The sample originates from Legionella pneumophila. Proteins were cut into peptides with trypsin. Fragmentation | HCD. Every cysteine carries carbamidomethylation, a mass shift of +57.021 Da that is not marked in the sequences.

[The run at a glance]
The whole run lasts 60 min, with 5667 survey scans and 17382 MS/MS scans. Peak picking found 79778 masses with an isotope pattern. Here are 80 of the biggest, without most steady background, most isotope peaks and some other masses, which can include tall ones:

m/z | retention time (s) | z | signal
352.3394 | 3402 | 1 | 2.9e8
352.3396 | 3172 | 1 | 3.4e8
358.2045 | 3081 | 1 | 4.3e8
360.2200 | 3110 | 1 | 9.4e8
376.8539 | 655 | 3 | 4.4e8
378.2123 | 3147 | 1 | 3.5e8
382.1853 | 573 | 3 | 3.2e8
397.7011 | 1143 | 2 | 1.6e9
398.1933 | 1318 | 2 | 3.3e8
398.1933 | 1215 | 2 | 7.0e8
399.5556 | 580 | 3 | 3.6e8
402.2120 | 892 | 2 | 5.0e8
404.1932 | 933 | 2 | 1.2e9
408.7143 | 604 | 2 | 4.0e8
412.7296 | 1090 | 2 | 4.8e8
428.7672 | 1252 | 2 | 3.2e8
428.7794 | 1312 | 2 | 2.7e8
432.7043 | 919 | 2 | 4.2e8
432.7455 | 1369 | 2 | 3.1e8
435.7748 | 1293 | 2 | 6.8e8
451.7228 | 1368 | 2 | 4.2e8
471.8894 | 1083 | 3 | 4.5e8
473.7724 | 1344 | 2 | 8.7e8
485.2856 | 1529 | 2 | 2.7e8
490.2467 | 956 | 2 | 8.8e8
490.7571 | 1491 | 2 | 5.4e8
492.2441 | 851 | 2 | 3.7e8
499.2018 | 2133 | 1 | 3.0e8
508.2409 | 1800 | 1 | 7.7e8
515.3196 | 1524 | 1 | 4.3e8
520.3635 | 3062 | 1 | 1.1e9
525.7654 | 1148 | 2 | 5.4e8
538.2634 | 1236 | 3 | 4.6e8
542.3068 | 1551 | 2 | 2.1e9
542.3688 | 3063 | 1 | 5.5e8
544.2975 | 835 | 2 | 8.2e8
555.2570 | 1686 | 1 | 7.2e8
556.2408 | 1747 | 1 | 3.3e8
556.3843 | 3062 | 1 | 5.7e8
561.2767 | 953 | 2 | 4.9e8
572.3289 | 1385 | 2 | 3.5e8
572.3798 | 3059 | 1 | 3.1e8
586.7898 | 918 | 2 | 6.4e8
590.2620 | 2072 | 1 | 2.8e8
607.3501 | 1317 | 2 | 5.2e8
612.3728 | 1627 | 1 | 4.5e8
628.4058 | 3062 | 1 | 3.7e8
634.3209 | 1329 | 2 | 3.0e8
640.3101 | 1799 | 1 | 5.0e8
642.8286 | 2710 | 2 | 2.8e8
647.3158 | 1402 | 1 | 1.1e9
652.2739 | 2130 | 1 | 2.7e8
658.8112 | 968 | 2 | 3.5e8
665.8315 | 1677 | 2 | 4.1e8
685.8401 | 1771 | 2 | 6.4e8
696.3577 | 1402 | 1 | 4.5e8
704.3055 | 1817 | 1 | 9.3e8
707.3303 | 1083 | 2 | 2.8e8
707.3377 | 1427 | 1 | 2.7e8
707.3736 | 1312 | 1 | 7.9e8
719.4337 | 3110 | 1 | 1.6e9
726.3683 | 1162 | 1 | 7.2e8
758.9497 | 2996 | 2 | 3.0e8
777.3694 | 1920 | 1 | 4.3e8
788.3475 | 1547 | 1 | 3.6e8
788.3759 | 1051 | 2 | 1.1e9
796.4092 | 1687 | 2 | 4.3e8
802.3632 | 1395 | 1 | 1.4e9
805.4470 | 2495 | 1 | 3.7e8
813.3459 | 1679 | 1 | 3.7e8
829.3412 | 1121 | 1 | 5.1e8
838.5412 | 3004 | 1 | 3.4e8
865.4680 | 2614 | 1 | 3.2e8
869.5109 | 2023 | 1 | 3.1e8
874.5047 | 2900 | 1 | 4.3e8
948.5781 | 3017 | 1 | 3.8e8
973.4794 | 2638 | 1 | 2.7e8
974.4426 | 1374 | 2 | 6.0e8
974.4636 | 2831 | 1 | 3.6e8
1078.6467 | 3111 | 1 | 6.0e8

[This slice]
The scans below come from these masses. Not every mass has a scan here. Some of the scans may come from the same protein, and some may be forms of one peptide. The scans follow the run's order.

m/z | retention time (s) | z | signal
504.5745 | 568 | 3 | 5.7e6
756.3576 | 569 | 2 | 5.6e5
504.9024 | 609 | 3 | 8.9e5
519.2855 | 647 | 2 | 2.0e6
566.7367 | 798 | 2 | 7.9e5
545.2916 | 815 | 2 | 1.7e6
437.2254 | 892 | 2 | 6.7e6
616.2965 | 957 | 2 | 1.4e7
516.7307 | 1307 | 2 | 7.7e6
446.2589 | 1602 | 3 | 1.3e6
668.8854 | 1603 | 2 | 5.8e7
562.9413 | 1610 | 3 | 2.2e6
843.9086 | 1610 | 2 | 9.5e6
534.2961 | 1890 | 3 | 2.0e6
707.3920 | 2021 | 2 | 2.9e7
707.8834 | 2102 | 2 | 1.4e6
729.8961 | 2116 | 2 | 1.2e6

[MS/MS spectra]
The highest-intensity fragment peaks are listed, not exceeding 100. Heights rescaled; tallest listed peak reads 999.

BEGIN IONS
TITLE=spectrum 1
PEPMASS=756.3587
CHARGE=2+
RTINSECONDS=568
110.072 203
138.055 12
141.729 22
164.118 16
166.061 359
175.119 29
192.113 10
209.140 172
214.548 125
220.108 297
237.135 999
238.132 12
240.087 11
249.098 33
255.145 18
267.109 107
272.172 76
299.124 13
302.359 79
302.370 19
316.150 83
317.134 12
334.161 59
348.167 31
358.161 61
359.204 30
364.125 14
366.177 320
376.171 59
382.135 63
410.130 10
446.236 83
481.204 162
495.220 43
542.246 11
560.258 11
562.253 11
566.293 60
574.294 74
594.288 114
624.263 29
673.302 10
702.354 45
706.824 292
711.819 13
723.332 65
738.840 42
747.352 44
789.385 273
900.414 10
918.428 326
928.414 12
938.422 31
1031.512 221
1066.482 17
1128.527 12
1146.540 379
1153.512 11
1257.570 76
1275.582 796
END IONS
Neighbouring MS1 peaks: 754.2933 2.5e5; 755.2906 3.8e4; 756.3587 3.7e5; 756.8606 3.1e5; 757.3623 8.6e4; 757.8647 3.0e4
Candidates, best first:
1. VHEDIESQQSSPR - firm, 99%
What each peak is: [(110.072, "H immonium"), (175.119, "y1"), (209.140, "a2"), (237.135, "b2"), (249.098, "int. HE-H2O"), (255.145, "y2-NH3"), (267.109, "int. HE"), (272.172, "y2"), (348.167, "b3-H2O"), (358.161, "int. EDI"), (359.204, "y3"), (364.125, "int. HED-H2O"), (366.177, "b3"), (382.135, "int. HED"), (446.236, "y4"), (481.204, "b4"), (495.220, "int. HEDI"), (566.293, "a5"), (574.294, "y5"), (594.288, "b5"), (702.354, "y6"), (706.824, "y12 2+"), (723.332, "b6"), (747.352, "precursor-H2O 2+"), (789.385, "y7"), (900.414, "y8-H2O"), (918.428, "y8"), (938.422, "b8"), (1031.512, "y9"), (1066.482, "b9"), (1128.527, "y10-H2O"), (1146.540, "y10"), (1153.512, "b10"), (1257.570, "y11-H2O"), (1275.582, "y11")]

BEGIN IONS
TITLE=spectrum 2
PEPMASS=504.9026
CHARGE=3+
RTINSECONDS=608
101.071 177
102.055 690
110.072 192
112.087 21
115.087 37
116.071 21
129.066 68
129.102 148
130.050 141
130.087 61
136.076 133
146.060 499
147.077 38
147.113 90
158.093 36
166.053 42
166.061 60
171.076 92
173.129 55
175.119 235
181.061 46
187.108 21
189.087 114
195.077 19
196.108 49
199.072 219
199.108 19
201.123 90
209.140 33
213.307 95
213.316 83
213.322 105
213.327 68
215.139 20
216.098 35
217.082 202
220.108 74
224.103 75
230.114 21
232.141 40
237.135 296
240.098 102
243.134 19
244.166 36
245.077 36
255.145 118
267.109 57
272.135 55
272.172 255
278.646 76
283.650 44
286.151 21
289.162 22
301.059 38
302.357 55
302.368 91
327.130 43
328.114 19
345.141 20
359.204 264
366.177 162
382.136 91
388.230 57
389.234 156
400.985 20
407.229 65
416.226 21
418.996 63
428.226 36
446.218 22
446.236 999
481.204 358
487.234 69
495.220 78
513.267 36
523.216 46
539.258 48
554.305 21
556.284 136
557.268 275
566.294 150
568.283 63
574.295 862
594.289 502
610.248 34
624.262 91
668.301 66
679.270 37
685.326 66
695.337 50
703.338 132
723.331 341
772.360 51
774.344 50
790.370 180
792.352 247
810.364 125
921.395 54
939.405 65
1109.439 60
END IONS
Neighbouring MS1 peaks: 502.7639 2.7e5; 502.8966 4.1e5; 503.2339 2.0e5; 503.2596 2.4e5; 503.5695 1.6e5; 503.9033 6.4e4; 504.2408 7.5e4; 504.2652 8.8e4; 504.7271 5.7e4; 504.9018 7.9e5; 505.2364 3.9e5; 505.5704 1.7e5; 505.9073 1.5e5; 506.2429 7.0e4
Against scan 1, this peptide measures about 0.98 Da heavier. The peaks in common include scan 1's b4, b5, b6, y1, y2, y3, y4 and y5. Moved by the same mass: scan 1's b8 to 939.405, y6 to 703.338, y7 to 790.370.
Candidates, best first:
1. VHEDIESQ[Deamidated]QSSPR - firm, 99%
What each peak is: [(101.071, "Q immonium"), (102.055, "E immonium"), (110.072, "H immonium"), (112.087, "R-NH3 immonium"), (158.093, "y1-NH3"), (175.119, "y1"), (189.087, "int. ES-CO"), (199.072, "int. ES-H2O"), (209.140, "a2"), (215.139, "int. IE-CO"), (216.098, "int. QS"), (217.082, "int. ES"), (237.135, "b2"), (243.134, "int. IE"), (245.077, "int. ED"), (255.145, "y2-NH3"), (267.109, "int. HE"), (272.172, "y2"), (278.646, "y5-H2O 2+"), (327.130, "int. SQ[Deamidated]Q-H2O"), (345.141, "int. SQ[Deamidated]Q"), (359.204, "y3"), (366.177, "b3"), (382.136, "int. HED"), (428.226, "y4-H2O"), (446.236, "y4"), (481.204, "b4"), (495.220, "int. HEDI"), (556.284, "y5-H2O"), (557.268, "y5-NH3"), (566.294, "a5"), (574.295, "y5"), (594.289, "b5"), (685.326, "y6-H2O"), (695.337, "a6"), (703.338, "y6"), (723.331, "b6"), (772.360, "y7-H2O"), (790.370, "y7"), (792.352, "b7-H2O"), (810.364, "b7"), (921.395, "b8-H2O"), (939.405, "b8")]

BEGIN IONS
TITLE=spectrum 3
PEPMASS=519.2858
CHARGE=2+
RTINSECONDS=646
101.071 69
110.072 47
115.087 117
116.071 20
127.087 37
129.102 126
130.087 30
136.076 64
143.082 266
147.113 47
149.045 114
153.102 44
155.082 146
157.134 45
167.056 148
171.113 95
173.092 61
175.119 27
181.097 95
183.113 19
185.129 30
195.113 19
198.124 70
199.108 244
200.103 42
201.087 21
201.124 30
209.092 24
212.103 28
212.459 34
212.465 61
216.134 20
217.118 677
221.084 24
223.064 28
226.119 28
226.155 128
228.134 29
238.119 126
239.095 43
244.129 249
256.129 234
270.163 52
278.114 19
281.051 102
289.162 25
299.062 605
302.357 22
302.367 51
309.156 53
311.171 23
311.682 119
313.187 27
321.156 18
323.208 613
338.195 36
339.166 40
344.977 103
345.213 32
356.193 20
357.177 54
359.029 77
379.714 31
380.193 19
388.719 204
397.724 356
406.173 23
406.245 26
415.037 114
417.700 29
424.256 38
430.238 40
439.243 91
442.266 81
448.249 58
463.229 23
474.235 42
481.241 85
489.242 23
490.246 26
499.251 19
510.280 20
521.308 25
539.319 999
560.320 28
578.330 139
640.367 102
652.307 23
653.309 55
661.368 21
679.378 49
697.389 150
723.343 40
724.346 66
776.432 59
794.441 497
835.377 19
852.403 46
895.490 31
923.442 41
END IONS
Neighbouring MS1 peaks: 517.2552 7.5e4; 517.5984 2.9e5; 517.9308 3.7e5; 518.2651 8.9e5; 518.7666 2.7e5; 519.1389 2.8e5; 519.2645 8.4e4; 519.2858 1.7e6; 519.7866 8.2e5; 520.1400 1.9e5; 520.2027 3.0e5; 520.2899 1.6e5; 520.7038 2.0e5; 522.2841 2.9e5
Candidates, best first:
1. AATPGTPPKPT - firm, 99%
What each peak is: [(115.087, "a2"), (127.087, "int. PG-CO"), (143.082, "b2"), (155.082, "int. PG"), (173.092, "int. AT"), (195.113, "int. PP"), (199.108, "y2-H2O"), (216.134, "a3"), (217.118, "y2"), (226.119, "b3-H2O"), (226.155, "int. PK"), (238.119, "int. TPG-H2O"), (244.129, "b3"), (256.129, "int. TPG"), (270.163, "y5 2+"), (311.682, "y6-H2O 2+"), (323.208, "int. PPK"), (345.213, "y3"), (357.177, "int. TPGT"), (380.193, "b5-H2O"), (388.719, "y8-H2O 2+"), (397.724, "y8 2+"), (424.256, "y4-H2O"), (439.243, "y9-H2O 2+"), (442.266, "y4"), (448.249, "y9 2+"), (481.241, "b6-H2O"), (499.251, "b6"), (510.280, "precursor-H2O 2+"), (521.308, "y5-H2O"), (539.319, "y5"), (578.330, "int. PGTPPK"), (640.367, "y6"), (679.378, "y7-H2O"), (697.389, "y7"), (776.432, "y8-H2O"), (794.441, "y8"), (895.490, "y9")]

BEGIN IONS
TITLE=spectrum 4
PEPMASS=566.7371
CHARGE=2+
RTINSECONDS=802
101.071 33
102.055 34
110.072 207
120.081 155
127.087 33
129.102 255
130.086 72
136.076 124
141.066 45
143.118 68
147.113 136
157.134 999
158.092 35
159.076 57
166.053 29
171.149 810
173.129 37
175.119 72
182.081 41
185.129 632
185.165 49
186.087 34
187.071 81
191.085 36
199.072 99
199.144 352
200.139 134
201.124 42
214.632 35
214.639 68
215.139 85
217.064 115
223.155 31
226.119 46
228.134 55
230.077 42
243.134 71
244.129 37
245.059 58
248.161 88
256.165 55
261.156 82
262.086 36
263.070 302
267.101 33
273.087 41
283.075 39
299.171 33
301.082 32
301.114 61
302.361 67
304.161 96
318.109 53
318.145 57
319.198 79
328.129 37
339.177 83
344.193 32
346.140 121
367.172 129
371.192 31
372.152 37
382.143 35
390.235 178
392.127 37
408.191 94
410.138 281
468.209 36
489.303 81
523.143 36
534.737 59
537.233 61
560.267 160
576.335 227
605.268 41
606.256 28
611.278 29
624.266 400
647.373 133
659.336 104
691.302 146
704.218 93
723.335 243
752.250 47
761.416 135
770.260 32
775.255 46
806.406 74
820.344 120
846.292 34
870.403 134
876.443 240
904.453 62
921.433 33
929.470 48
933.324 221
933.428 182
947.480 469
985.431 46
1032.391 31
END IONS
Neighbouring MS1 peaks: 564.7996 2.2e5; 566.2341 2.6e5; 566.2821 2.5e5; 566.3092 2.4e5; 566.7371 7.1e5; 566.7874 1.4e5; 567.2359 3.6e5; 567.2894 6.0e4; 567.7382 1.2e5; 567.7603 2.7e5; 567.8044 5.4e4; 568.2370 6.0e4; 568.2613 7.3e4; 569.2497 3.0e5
Candidates, best first:
1. M[Oxidation]DFVSEM[Oxidation]NK - firm, 99%
What each peak is: [(102.055, "E immonium"), (120.081, "F immonium"), (129.102, "y1-H2O"), (130.086, "y1-NH3"), (147.113, "y1"), (199.072, "b2-CH4SO"), (244.129, "y2-NH3"), (245.059, "b2-H2O"), (261.156, "y2"), (263.070, "b2"), (344.193, "y3-CH4SO"), (346.140, "b3-CH4SO"), (382.143, "a3"), (392.127, "b3-H2O"), (408.191, "y3"), (410.138, "b3"), (534.737, "precursor-CH4SO 2+"), (537.233, "y4"), (560.267, "y5-CH4SO"), (606.256, "y5-H2O"), (624.266, "y5"), (659.336, "y6-CH4SO"), (723.335, "y6"), (806.406, "y7-CH4SO"), (870.403, "y7"), (921.433, "y8-CH4SO"), (985.431, "y8")]
Another precursor seems to contribute: ALADNASVAATK, 2+, precursor 566.31. Ions: b2 185.129, y2 248.161, b3 256.165, y3 319.198, b4 371.192, y4 390.235, y5 489.303, y6 576.335, y7 647.373, y8 761.416, y9 876.443, y10 947.480

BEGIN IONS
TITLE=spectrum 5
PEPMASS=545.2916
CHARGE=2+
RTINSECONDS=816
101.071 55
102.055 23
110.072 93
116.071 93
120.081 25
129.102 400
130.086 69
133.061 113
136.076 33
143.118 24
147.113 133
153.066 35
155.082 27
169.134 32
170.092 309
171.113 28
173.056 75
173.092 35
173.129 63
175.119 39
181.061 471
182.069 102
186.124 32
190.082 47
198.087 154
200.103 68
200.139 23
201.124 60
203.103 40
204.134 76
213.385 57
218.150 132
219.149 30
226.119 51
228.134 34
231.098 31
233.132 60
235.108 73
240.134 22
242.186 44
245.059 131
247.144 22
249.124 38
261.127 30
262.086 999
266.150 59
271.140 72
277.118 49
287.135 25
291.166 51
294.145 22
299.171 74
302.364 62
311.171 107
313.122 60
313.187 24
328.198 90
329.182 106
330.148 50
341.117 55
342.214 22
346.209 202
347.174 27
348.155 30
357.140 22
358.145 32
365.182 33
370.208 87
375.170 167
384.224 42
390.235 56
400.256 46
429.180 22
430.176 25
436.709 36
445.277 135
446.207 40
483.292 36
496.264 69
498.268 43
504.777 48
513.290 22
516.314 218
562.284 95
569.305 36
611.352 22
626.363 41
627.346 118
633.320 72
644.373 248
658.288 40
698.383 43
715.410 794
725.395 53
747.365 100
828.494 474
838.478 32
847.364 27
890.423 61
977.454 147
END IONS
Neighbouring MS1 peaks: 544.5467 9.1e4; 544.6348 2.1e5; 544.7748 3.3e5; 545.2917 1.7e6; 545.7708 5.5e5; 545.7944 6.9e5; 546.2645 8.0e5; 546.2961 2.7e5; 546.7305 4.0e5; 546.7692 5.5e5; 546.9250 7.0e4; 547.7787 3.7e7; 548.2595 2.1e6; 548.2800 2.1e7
Candidates, best first:
1. NM[Oxidation]IAQAVQAK - firm, 99%
What each peak is: [(101.071, "Q immonium"), (129.102, "y1-H2O"), (130.086, "y1-NH3"), (143.118, "int. AV-CO"), (147.113, "y1"), (171.113, "int. AV"), (198.087, "b2-CH4SO"), (200.103, "int. AQ"), (200.139, "y2-H2O"), (201.124, "y2-NH3"), (218.150, "y2"), (228.134, "int. VQ"), (233.132, "int. M[Oxidation]I-CO"), (245.059, "b2-NH3"), (261.127, "int. M[Oxidation]I"), (262.086, "b2"), (271.140, "int. AQA"), (299.171, "int. QAV"), (311.171, "b3-CH4SO"), (313.187, "int. IAQ"), (328.198, "y3-H2O"), (329.182, "y3-NH3"), (346.209, "y3"), (347.174, "a3"), (358.145, "b3-NH3"), (370.208, "int. AQAV"), (375.170, "b3"), (384.224, "int. IAQA"), (429.180, "b4-NH3"), (445.277, "y4"), (446.207, "b4"), (513.290, "precursor-CH4SO 2+"), (516.314, "y5"), (627.346, "y6-NH3"), (644.373, "y6"), (698.383, "y7-NH3"), (715.410, "y7"), (828.494, "y8")]

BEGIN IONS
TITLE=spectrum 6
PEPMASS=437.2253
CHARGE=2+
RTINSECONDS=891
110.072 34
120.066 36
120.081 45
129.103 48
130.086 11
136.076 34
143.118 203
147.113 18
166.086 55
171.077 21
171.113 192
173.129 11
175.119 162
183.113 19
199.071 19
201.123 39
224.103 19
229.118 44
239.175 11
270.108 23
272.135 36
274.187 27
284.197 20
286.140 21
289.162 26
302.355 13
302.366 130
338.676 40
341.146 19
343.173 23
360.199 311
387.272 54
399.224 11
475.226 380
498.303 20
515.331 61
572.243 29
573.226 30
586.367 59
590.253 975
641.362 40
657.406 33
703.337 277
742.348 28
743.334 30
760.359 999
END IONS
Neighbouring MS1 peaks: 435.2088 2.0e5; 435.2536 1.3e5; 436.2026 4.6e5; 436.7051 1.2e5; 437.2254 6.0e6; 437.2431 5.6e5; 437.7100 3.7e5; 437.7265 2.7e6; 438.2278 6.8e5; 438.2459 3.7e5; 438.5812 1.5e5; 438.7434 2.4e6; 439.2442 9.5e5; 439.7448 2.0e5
Candidates, best first:
1. LGIDDANR - firm, 99%
What each peak is: [(143.118, "a2"), (171.113, "b2"), (175.119, "y1"), (201.123, "int. ID-CO"), (229.118, "int. ID"), (272.135, "y2-NH3"), (284.197, "b3"), (286.140, "int. GID"), (289.162, "y2"), (343.173, "y3-NH3"), (360.199, "y3"), (399.224, "b4"), (475.226, "y4"), (572.243, "y5-H2O"), (573.226, "y5-NH3"), (590.253, "y5"), (703.337, "y6"), (742.348, "y7-H2O"), (743.334, "y7-NH3"), (760.359, "y7")]

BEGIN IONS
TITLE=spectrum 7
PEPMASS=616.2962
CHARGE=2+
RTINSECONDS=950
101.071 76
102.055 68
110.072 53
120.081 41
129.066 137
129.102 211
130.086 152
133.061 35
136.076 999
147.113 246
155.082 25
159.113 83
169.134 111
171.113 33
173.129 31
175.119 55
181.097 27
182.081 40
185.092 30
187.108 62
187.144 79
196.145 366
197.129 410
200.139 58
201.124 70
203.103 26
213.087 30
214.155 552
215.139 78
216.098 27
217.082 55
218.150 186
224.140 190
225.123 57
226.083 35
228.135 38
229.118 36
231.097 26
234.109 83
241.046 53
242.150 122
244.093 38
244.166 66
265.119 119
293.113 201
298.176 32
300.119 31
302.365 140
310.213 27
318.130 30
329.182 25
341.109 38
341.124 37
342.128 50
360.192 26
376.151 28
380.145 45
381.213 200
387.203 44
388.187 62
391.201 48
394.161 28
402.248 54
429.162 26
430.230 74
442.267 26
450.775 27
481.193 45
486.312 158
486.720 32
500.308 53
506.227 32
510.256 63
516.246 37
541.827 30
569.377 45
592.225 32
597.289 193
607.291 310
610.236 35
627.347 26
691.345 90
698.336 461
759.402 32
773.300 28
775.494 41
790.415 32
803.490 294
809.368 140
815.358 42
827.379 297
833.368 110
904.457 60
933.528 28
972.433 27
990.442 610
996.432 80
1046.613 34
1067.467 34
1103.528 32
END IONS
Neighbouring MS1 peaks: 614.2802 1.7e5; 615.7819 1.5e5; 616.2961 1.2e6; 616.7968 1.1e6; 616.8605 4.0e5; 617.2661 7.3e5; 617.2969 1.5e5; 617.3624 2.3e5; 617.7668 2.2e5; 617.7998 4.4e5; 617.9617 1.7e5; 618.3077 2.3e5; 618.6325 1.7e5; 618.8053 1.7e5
Candidates, best first:
1. QIYETSEYAK - firm, 99%
What each peak is: [(101.071, "a1"), (102.055, "E immonium"), (129.102, "y1-H2O"), (130.086, "y1-NH3"), (136.076, "Y immonium"), (147.113, "y1"), (200.139, "y2-H2O"), (201.124, "y2-NH3"), (203.103, "int. ET-CO"), (213.087, "int. ET-H2O"), (214.155, "a2"), (217.082, "int. SE"), (218.150, "y2"), (224.140, "b2-H2O"), (225.123, "b2-NH3"), (231.097, "int. ET"), (242.150, "b2"), (265.119, "int. YE-CO"), (293.113, "int. YE"), (300.119, "int. ETS-H2O"), (318.130, "int. ETS"), (376.151, "int. YET-H2O"), (380.145, "int. SEY"), (381.213, "y3"), (387.203, "b3-H2O"), (388.187, "b3-NH3"), (394.161, "int. YET"), (481.193, "int. YETS"), (486.720, "y8-H2O 2+"), (510.256, "y4"), (516.246, "b4-H2O"), (597.289, "y5"), (607.291, "precursor-H2O 2+"), (698.336, "y6"), (809.368, "y7-H2O"), (827.379, "y7"), (833.368, "b7-H2O"), (972.433, "y8-H2O"), (990.442, "y8"), (996.432, "b8-H2O"), (1067.467, "b9-H2O"), (1103.528, "y9")]

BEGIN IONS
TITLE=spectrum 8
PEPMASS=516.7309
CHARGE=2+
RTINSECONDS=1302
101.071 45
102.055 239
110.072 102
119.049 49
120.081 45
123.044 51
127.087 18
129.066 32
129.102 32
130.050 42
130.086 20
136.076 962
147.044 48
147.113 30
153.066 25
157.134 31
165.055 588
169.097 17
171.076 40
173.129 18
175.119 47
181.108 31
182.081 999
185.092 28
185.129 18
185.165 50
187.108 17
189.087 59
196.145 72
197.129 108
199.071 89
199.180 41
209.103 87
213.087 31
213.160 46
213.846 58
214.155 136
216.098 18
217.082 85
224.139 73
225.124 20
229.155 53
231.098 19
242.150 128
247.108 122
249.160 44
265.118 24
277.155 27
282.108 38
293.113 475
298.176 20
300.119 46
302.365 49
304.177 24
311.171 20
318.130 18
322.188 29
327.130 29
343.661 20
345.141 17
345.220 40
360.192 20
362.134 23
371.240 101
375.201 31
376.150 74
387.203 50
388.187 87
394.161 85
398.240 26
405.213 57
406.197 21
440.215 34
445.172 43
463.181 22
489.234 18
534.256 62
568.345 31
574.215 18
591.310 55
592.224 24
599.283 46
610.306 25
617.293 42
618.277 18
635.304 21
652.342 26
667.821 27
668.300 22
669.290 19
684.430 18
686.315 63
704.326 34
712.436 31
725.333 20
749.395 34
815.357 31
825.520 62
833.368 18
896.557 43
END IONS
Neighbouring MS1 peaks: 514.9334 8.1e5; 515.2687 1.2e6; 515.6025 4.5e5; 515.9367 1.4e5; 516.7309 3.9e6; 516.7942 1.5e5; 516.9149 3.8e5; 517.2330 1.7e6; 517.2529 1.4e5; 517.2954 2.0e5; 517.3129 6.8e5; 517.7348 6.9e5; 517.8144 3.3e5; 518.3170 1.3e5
Candidates, best first:
1. QIYETSEY - firm, 98%
What each peak is: [(101.071, "a1"), (102.055, "E immonium"), (136.076, "Y immonium"), (171.076, "int. TS-H2O"), (182.081, "y1"), (189.087, "int. TS"), (199.071, "int. SE-H2O"), (213.087, "int. ET-H2O"), (214.155, "a2"), (217.082, "int. SE"), (224.139, "b2-H2O"), (225.124, "b2-NH3"), (231.098, "int. ET"), (242.150, "b2"), (249.160, "int. IY-CO"), (277.155, "int. IY"), (293.113, "y2-H2O"), (300.119, "int. ETS-H2O"), (318.130, "int. ETS"), (376.150, "int. YET-H2O"), (387.203, "b3-H2O"), (388.187, "b3-NH3"), (394.161, "int. YET"), (405.213, "b3"), (406.197, "int. IYE"), (534.256, "b4"), (617.293, "b5-H2O"), (618.277, "b5-NH3"), (635.304, "b5"), (704.326, "b6-H2O"), (833.368, "b7-H2O")]

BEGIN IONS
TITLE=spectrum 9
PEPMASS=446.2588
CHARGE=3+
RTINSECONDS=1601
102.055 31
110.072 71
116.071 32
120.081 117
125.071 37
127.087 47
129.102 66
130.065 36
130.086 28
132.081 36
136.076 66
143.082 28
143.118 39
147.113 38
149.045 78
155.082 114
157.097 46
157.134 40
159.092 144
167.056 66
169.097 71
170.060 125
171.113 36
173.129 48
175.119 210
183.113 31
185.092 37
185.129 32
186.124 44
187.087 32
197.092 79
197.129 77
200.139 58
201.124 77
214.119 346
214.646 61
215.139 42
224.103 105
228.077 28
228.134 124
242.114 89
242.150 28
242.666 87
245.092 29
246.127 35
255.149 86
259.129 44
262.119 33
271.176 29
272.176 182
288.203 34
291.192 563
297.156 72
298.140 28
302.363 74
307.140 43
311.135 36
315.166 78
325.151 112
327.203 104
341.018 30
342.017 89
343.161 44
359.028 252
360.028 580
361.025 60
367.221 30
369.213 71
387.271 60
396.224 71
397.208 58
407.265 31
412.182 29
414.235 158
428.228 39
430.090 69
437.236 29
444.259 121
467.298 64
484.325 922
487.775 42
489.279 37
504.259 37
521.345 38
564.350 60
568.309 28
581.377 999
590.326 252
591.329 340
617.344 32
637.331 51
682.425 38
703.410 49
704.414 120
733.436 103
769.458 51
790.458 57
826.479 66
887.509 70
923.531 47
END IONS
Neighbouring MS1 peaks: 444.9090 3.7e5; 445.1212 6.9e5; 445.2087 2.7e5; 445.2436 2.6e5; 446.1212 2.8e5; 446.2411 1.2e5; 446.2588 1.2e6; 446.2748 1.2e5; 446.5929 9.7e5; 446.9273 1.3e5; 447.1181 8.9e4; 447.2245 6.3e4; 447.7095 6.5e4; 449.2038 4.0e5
Candidates, best first:
1. VNLSPGSTPPVIR - firm, 99%
What each peak is: [(127.087, "int. PG-CO"), (155.082, "int. PG"), (157.097, "int. SP-CO"), (173.129, "int. LS-CO"), (175.119, "y1"), (183.113, "int. LS-H2O"), (185.092, "int. SP"), (186.124, "a2"), (197.092, "b2-NH3"), (197.129, "int. PV"), (200.139, "int. NL-CO"), (201.124, "int. LS"), (214.119, "b2"), (224.103, "int. SPG-H2O"), (228.134, "int. NL"), (242.114, "int. SPG"), (242.666, "y4 2+"), (271.176, "y2-NH3"), (288.203, "y2"), (291.192, "y5 2+"), (297.156, "int. NLS-H2O"), (315.166, "int. NLS"), (327.203, "b3"), (343.161, "int. PGST"), (387.271, "y3"), (396.224, "b4-H2O"), (397.208, "b4-NH3"), (407.265, "int. PPVI"), (414.235, "b4"), (467.298, "y4-NH3"), (484.325, "y4"), (564.350, "y5-NH3"), (568.309, "b6"), (581.377, "y5"), (637.331, "b7-H2O"), (682.425, "y6"), (769.458, "y7"), (826.479, "y8"), (923.531, "y9")]

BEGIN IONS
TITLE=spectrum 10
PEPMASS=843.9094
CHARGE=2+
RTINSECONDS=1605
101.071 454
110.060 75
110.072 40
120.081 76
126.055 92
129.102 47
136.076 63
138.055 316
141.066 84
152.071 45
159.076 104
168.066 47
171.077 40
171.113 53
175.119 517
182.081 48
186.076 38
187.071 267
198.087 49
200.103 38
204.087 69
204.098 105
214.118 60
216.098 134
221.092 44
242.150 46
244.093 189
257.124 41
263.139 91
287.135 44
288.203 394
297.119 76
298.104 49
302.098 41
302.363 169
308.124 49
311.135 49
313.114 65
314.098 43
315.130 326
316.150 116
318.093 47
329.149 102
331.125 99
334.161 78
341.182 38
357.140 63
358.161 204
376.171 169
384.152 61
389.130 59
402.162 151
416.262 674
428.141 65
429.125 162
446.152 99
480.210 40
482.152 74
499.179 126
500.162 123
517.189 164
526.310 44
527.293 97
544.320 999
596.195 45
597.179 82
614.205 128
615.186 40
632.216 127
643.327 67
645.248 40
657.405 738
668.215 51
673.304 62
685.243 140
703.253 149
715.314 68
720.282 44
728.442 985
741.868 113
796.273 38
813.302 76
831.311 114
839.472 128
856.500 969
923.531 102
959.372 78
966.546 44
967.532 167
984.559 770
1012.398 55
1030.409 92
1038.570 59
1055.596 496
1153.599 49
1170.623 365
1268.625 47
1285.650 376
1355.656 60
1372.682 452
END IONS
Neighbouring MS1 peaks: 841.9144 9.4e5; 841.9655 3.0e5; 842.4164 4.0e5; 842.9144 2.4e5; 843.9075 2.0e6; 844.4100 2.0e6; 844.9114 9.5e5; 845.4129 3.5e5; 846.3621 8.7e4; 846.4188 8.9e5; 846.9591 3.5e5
Candidates, best first:
1. ADQSDDAQQALQQLR - firm, 99%
What each peak is: [(101.071, "Q immonium"), (159.076, "a2"), (175.119, "y1"), (187.071, "b2"), (198.087, "int. QS-H2O"), (200.103, "int. AQ"), (216.098, "int. QS"), (242.150, "int. LQ"), (244.093, "int. DQ"), (257.124, "int. QQ"), (287.135, "a3"), (288.203, "y2"), (297.119, "b3-H2O"), (298.104, "b3-NH3"), (302.098, "int. DDA"), (313.114, "int. DQS-H2O"), (315.130, "b3"), (318.093, "int. SDD"), (331.125, "int. DQS"), (384.152, "b4-H2O"), (389.130, "int. SDDA"), (402.162, "b4"), (416.262, "y3"), (446.152, "int. DQSD"), (499.179, "b5-H2O"), (500.162, "b5-NH3"), (517.189, "b5"), (526.310, "y4-H2O"), (527.293, "y4-NH3"), (544.320, "y4"), (614.205, "b6-H2O"), (615.186, "b6-NH3"), (632.216, "b6"), (643.327, "y11 2+"), (657.405, "y5"), (685.243, "b7-H2O"), (703.253, "b7"), (728.442, "y6"), (741.868, "y13-H2O 2+"), (813.302, "b8-H2O"), (831.311, "b8"), (839.472, "y7-NH3"), (856.500, "y7"), (959.372, "b9"), (967.532, "y8-NH3"), (984.559, "y8"), (1012.398, "b10-H2O"), (1030.409, "b10"), (1038.570, "y9-NH3"), (1055.596, "y9"), (1153.599, "y10-NH3"), (1170.623, "y10"), (1268.625, "y11-NH3"), (1285.650, "y11"), (1355.656, "y12-NH3"), (1372.682, "y12")]

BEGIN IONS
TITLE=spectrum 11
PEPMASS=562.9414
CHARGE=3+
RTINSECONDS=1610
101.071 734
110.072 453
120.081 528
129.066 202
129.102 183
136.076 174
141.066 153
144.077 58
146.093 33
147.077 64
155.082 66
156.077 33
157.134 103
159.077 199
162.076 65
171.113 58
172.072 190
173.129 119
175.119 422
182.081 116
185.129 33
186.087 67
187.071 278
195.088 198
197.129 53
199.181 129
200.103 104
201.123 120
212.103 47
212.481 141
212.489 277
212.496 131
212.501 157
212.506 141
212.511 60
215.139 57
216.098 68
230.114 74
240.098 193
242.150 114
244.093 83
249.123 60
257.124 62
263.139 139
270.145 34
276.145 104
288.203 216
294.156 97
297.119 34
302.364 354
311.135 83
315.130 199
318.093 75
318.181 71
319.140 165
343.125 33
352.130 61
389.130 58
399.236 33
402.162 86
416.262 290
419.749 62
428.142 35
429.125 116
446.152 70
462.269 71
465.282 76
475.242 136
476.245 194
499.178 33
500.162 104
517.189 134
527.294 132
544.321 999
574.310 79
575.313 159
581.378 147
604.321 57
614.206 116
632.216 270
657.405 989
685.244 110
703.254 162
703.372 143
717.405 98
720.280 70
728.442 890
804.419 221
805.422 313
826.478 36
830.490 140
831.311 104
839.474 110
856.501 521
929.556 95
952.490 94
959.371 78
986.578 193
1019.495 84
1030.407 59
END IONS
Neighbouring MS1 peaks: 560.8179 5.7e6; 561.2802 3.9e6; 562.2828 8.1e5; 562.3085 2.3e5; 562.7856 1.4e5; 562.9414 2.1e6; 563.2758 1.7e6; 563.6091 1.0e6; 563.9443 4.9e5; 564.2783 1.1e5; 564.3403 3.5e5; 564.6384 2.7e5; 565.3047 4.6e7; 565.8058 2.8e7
Same neutral mass as scan 10, in a different charge state and at about the same time. Shared peaks include scan 10's b10, y1, y2, y3, y4, y5, y6 and y7.
Candidates, best first:
1. ADQSDDAQQALQQLR - firm, 99%
What each peak is: [(101.071, "Q immonium"), (157.134, "int. AL-CO"), (159.077, "a2"), (175.119, "y1"), (185.129, "int. AL"), (187.071, "b2"), (200.103, "int. AQ"), (216.098, "int. QS"), (242.150, "int. LQ"), (244.093, "int. DQ"), (257.124, "int. QQ"), (288.203, "y2"), (297.119, "b3-H2O"), (315.130, "b3"), (318.093, "int. SDD"), (389.130, "int. SDDA"), (399.236, "y3-NH3"), (402.162, "b4"), (416.262, "y3"), (446.152, "int. DQSD"), (499.178, "b5-H2O"), (500.162, "b5-NH3"), (517.189, "b5"), (527.294, "y4-NH3"), (544.321, "y4"), (614.206, "b6-H2O"), (632.216, "b6"), (657.405, "y5"), (685.244, "b7-H2O"), (703.254, "b7"), (728.442, "y6"), (831.311, "b8"), (839.474, "y7-NH3"), (856.501, "y7"), (959.371, "b9"), (1030.407, "b10")]

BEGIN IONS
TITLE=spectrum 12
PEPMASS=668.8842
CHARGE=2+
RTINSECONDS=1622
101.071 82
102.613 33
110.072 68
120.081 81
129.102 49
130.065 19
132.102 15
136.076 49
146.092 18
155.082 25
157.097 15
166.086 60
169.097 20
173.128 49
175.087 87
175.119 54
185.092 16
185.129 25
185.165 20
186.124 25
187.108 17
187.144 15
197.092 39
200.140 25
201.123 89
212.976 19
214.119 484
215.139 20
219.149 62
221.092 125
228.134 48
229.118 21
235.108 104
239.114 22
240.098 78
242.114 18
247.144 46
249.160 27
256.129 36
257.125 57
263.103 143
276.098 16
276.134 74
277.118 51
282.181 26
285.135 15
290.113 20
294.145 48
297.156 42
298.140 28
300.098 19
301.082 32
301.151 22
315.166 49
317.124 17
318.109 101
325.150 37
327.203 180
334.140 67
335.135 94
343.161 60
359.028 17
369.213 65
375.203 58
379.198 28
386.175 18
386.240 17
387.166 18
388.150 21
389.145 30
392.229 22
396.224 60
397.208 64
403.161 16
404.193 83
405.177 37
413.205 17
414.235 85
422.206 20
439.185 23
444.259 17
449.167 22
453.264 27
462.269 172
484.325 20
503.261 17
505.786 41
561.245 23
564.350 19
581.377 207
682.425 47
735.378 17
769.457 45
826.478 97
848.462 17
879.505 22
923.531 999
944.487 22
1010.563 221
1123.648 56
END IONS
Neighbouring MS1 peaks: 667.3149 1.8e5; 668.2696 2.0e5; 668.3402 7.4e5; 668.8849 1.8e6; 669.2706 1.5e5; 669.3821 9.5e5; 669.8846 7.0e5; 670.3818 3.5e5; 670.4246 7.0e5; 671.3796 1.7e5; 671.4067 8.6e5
The same neutral mass as scan 9, at another charge and at about the same time. The peaks in common include scan 9's b4, y1, y4, y5, y6, y7, y8 and y9.
Candidates, best first:
1. VNLSPGSTPPVIR - firm, 99%
What each peak is: [(155.082, "int. PG"), (157.097, "int. SP-CO"), (173.128, "int. LS-CO"), (175.119, "y1"), (185.092, "int. SP"), (186.124, "a2"), (197.092, "b2-NH3"), (200.140, "int. NL-CO"), (201.123, "int. LS"), (214.119, "b2"), (228.134, "int. NL"), (242.114, "int. SPG"), (297.156, "int. NLS-H2O"), (315.166, "int. NLS"), (327.203, "b3"), (343.161, "int. PGST"), (386.240, "a4"), (396.224, "b4-H2O"), (397.208, "b4-NH3"), (414.235, "b4"), (453.264, "y9-H2O 2+"), (462.269, "y9 2+"), (484.325, "y4"), (505.786, "y10 2+"), (564.350, "y5-NH3"), (581.377, "y5"), (682.425, "y6"), (769.457, "y7"), (826.478, "y8"), (923.531, "y9"), (1010.563, "y10"), (1123.648, "y11")]

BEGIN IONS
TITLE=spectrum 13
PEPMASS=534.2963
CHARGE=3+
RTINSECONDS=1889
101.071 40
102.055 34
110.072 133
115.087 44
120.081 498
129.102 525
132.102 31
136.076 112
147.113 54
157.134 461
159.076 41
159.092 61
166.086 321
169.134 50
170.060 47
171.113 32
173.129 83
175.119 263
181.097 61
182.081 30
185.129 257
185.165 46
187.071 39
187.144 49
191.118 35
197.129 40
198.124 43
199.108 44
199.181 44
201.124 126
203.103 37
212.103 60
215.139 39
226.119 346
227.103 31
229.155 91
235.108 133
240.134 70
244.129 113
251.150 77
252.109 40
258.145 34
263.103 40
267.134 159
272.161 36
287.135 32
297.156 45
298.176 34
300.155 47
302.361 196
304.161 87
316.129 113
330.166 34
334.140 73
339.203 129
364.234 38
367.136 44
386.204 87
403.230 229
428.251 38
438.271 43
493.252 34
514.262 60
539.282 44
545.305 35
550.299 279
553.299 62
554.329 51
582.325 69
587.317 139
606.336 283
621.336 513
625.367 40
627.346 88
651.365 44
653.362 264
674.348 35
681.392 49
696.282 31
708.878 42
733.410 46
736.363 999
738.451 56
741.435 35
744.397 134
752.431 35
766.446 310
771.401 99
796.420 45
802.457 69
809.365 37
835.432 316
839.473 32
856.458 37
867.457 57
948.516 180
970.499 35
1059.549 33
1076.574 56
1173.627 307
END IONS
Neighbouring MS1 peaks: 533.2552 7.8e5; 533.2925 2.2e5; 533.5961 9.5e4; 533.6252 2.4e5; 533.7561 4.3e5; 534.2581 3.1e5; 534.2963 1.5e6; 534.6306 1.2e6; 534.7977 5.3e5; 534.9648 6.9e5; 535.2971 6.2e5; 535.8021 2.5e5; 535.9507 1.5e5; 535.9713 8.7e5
Candidates, best first:
1. LADKPQLVDAFVER - firm, 99%
What each peak is: [(101.071, "Q immonium"), (102.055, "E immonium"), (120.081, "F immonium"), (157.134, "a2"), (159.076, "int. AD-CO"), (175.119, "y1"), (185.129, "b2"), (187.071, "int. AD"), (198.124, "int. PQ-CO"), (226.119, "int. PQ"), (244.129, "int. DK"), (272.161, "a3"), (287.135, "y2-NH3"), (300.155, "b3"), (304.161, "y2"), (334.140, "int. DAF"), (339.203, "int. PQL"), (386.204, "y3-NH3"), (403.230, "y3"), (428.251, "b4"), (438.271, "int. PQLV"), (550.299, "y4"), (553.299, "int. PQLVD"), (587.317, "y10 2+"), (621.336, "y5"), (625.367, "a6"), (651.365, "y11 2+"), (653.362, "b6"), (708.878, "y12 2+"), (736.363, "y6"), (738.451, "a7"), (744.397, "y13 2+"), (766.446, "b7"), (835.432, "y7"), (948.516, "y8"), (1059.549, "y9-NH3"), (1076.574, "y9"), (1173.627, "y10")]

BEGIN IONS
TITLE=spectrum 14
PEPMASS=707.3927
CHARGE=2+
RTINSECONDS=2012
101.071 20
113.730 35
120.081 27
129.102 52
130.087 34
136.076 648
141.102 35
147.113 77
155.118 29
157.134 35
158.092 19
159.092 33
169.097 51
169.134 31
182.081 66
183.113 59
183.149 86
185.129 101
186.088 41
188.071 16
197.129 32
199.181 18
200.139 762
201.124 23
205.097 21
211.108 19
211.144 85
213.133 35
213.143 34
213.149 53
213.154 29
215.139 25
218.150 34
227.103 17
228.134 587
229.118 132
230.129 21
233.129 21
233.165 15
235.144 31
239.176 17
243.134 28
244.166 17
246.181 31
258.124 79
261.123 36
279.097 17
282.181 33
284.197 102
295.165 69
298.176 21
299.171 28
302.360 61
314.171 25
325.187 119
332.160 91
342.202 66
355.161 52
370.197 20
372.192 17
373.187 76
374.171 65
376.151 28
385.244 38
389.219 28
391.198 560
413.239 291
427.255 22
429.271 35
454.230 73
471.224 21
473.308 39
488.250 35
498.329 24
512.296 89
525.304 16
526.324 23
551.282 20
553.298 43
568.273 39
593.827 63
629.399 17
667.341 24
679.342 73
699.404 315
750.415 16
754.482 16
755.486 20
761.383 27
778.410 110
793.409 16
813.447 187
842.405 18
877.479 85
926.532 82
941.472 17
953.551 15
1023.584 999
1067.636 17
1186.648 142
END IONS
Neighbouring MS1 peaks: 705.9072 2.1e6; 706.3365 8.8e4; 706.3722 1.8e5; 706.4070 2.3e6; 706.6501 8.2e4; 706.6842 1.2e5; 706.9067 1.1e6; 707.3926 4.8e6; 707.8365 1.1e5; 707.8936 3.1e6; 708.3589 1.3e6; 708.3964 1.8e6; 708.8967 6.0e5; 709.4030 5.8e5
Candidates, best first:
1. NLYPLNPEQVVK - firm, 99%
What each peak is: [(101.071, "Q immonium"), (129.102, "y1-H2O"), (130.087, "y1-NH3"), (136.076, "Y immonium"), (147.113, "y1"), (183.149, "int. PL-CO"), (200.139, "a2"), (211.108, "b2-NH3"), (211.144, "int. PL"), (227.103, "int. PE"), (228.134, "b2"), (233.129, "int. YP-CO"), (246.181, "y2"), (261.123, "int. YP"), (325.187, "int. PLN"), (355.161, "int. PEQ"), (373.187, "b3-H2O"), (374.171, "b3-NH3"), (391.198, "b3"), (454.230, "int. LNPE"), (471.224, "b4-NH3"), (473.308, "y4"), (488.250, "b4"), (512.296, "y9 2+"), (551.282, "int. PLNPE"), (553.298, "int. PEQVV"), (593.827, "y10 2+"), (679.342, "int. PLNPEQ"), (699.404, "y6"), (813.447, "y7"), (926.532, "y8"), (941.472, "b8"), (1023.584, "y9"), (1186.648, "y10")]

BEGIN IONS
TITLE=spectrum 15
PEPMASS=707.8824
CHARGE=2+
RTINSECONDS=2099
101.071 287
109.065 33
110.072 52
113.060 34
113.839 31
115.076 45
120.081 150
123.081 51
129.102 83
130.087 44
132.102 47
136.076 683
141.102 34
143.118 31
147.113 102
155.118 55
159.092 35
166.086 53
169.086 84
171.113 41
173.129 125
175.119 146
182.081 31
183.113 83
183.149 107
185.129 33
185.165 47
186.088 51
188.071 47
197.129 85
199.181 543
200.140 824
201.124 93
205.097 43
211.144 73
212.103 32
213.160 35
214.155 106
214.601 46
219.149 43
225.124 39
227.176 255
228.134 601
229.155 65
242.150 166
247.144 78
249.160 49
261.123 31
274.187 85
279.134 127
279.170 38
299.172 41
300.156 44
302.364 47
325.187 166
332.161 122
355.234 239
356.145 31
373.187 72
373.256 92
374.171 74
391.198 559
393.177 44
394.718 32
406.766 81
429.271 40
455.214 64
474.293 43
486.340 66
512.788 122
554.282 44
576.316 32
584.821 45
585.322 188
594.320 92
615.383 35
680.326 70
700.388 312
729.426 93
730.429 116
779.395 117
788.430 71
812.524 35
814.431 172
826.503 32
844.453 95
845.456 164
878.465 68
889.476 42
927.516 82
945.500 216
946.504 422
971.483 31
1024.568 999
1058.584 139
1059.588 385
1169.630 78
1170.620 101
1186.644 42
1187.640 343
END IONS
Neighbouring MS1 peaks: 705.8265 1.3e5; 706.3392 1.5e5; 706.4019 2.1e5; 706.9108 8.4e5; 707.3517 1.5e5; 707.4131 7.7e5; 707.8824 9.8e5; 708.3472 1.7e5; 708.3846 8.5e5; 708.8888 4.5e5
Relative to scan 14, the neutral mass is about 0.98 Da heavier. Shared peaks include that scan's b2, b3 and y1. Moved by the same mass: that scan's y4 to 474.293, y6 to 700.388, y7 to 814.431, y8 to 927.516, y9 to 1024.568.
Candidates, best first:
1. NLYPLNPEQ[Deamidated]VVK - good, 95%
What each peak is: [(129.102, "y1-H2O"), (130.087, "y1-NH3"), (136.076, "Y immonium"), (147.113, "y1"), (183.149, "int. PL-CO"), (200.140, "a2"), (211.144, "int. PL"), (212.103, "int. NP"), (228.134, "b2"), (229.155, "y2-NH3"), (261.123, "int. YP"), (325.187, "int. PLN"), (356.145, "int. PEQ[Deamidated]"), (373.187, "b3-H2O"), (374.171, "b3-NH3"), (391.198, "b3"), (455.214, "int. PEQ[Deamidated]V"), (474.293, "y4"), (512.788, "y9 2+"), (554.282, "int. PEQ[Deamidated]VV"), (585.322, "y5-H2O"), (594.320, "y10 2+"), (680.326, "int. PLNPEQ[Deamidated]"), (700.388, "y6"), (814.431, "y7"), (927.516, "y8"), (1024.568, "y9"), (1169.630, "y10-H2O"), (1187.640, "y10")]

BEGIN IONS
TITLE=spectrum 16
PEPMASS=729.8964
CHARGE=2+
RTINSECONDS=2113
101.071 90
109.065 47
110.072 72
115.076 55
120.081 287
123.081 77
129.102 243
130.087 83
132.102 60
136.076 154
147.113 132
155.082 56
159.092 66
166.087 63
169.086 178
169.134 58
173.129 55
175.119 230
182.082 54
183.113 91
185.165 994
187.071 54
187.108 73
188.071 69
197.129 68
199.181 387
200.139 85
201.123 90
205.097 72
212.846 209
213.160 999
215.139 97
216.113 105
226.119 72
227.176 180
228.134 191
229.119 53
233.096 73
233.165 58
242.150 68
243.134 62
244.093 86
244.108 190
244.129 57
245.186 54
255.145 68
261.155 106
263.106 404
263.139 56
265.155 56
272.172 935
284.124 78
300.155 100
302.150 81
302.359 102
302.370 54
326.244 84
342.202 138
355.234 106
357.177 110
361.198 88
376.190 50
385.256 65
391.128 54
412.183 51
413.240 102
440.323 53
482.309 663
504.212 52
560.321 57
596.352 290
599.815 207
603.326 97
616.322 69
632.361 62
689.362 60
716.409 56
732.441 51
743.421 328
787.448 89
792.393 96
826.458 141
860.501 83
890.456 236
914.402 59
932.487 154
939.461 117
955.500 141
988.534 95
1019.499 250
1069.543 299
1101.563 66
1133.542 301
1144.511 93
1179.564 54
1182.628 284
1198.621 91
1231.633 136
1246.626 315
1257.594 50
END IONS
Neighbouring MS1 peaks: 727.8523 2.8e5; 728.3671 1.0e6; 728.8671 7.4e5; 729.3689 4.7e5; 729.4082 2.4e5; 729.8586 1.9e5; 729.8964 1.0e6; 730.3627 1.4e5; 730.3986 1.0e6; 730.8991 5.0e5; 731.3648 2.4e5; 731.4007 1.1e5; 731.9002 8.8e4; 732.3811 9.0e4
Candidates, best first:
1. IVLNEM[Oxidation]FNPIPR - firm, 99%
What each peak is: [(120.081, "F immonium"), (175.119, "y1"), (185.165, "a2"), (200.139, "int. LN-CO"), (213.160, "b2"), (228.134, "int. LN"), (244.093, "int. NE"), (255.145, "y2-NH3"), (272.172, "y2"), (326.244, "b3"), (357.177, "int. LNE"), (385.256, "y3"), (391.128, "int. NEM[Oxidation]"), (482.309, "y4"), (504.212, "int. LNEM[Oxidation]"), (596.352, "y5"), (743.421, "y6"), (826.458, "y7-CH4SO"), (890.456, "y7"), (955.500, "y8-CH4SO"), (1019.499, "y8"), (1069.543, "y9-CH4SO"), (1133.542, "y9"), (1182.628, "y10-CH4SO"), (1246.626, "y10")]

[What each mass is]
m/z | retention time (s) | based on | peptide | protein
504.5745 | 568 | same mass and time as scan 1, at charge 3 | VHEDIESQQSSPR | legA12
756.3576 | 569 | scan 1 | VHEDIESQQSSPR | legA12
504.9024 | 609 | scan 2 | VHEDIESQ[Deamidated]QSSPR | legA12
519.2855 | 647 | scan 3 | AATPGTPPKPT | Type IV secretion protein IcmK (A0AAN5T1D4)
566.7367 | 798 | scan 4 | M[Oxidation]DFVSEM[Oxidation]NK | legA12
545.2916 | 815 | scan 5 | NM[Oxidation]IAQAVQAK | DUF2157 domain-containing protein (A0AAN5PHD4)
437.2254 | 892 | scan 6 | LGIDDANR | legA12
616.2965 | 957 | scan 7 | QIYETSEYAK | Type IV secretion protein IcmK (A0AAN5T1D4)
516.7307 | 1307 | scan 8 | QIYETSEY | Type IV secretion protein IcmK (A0AAN5T1D4)
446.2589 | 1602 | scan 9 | VNLSPGSTPPVIR | Type IV secretion protein IcmK (A0AAN5T1D4)
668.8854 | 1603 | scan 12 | VNLSPGSTPPVIR | Type IV secretion protein IcmK (A0AAN5T1D4)
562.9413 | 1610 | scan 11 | ADQSDDAQQALQQLR | Type IV secretion protein IcmK (A0AAN5T1D4)
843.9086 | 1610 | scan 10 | ADQSDDAQQALQQLR | Type IV secretion protein IcmK (A0AAN5T1D4)
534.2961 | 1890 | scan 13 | LADKPQLVDAFVER | legA12
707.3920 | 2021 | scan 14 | NLYPLNPEQVVK | Type IV secretion protein IcmK (A0AAN5T1D4)
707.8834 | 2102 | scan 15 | NLYPLNPEQ[Deamidated]VVK | Type IV secretion protein IcmK (A0AAN5T1D4)
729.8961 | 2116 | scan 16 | IVLNEM[Oxidation]FNPIPR | legA12

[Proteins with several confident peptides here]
- Scans 1, 2, 4, 6, 13 and 16: 5 peptides of Ankyrin repeat-containing protein (legA12, Q5ZY89). These scans cover residues 1-9, 60-67, 328-341 and 467-491 of its 495 residues.
- Scans 3, 7, 8, 9, 10, 11, 12, 14 and 15: 6 peptides of Type IV secretion protein IcmK (JBJ86_08695, A0AAN5T1D4). These scans cover residues 28-42, 118-129, 132-152 and 158-170 of its 361 residues.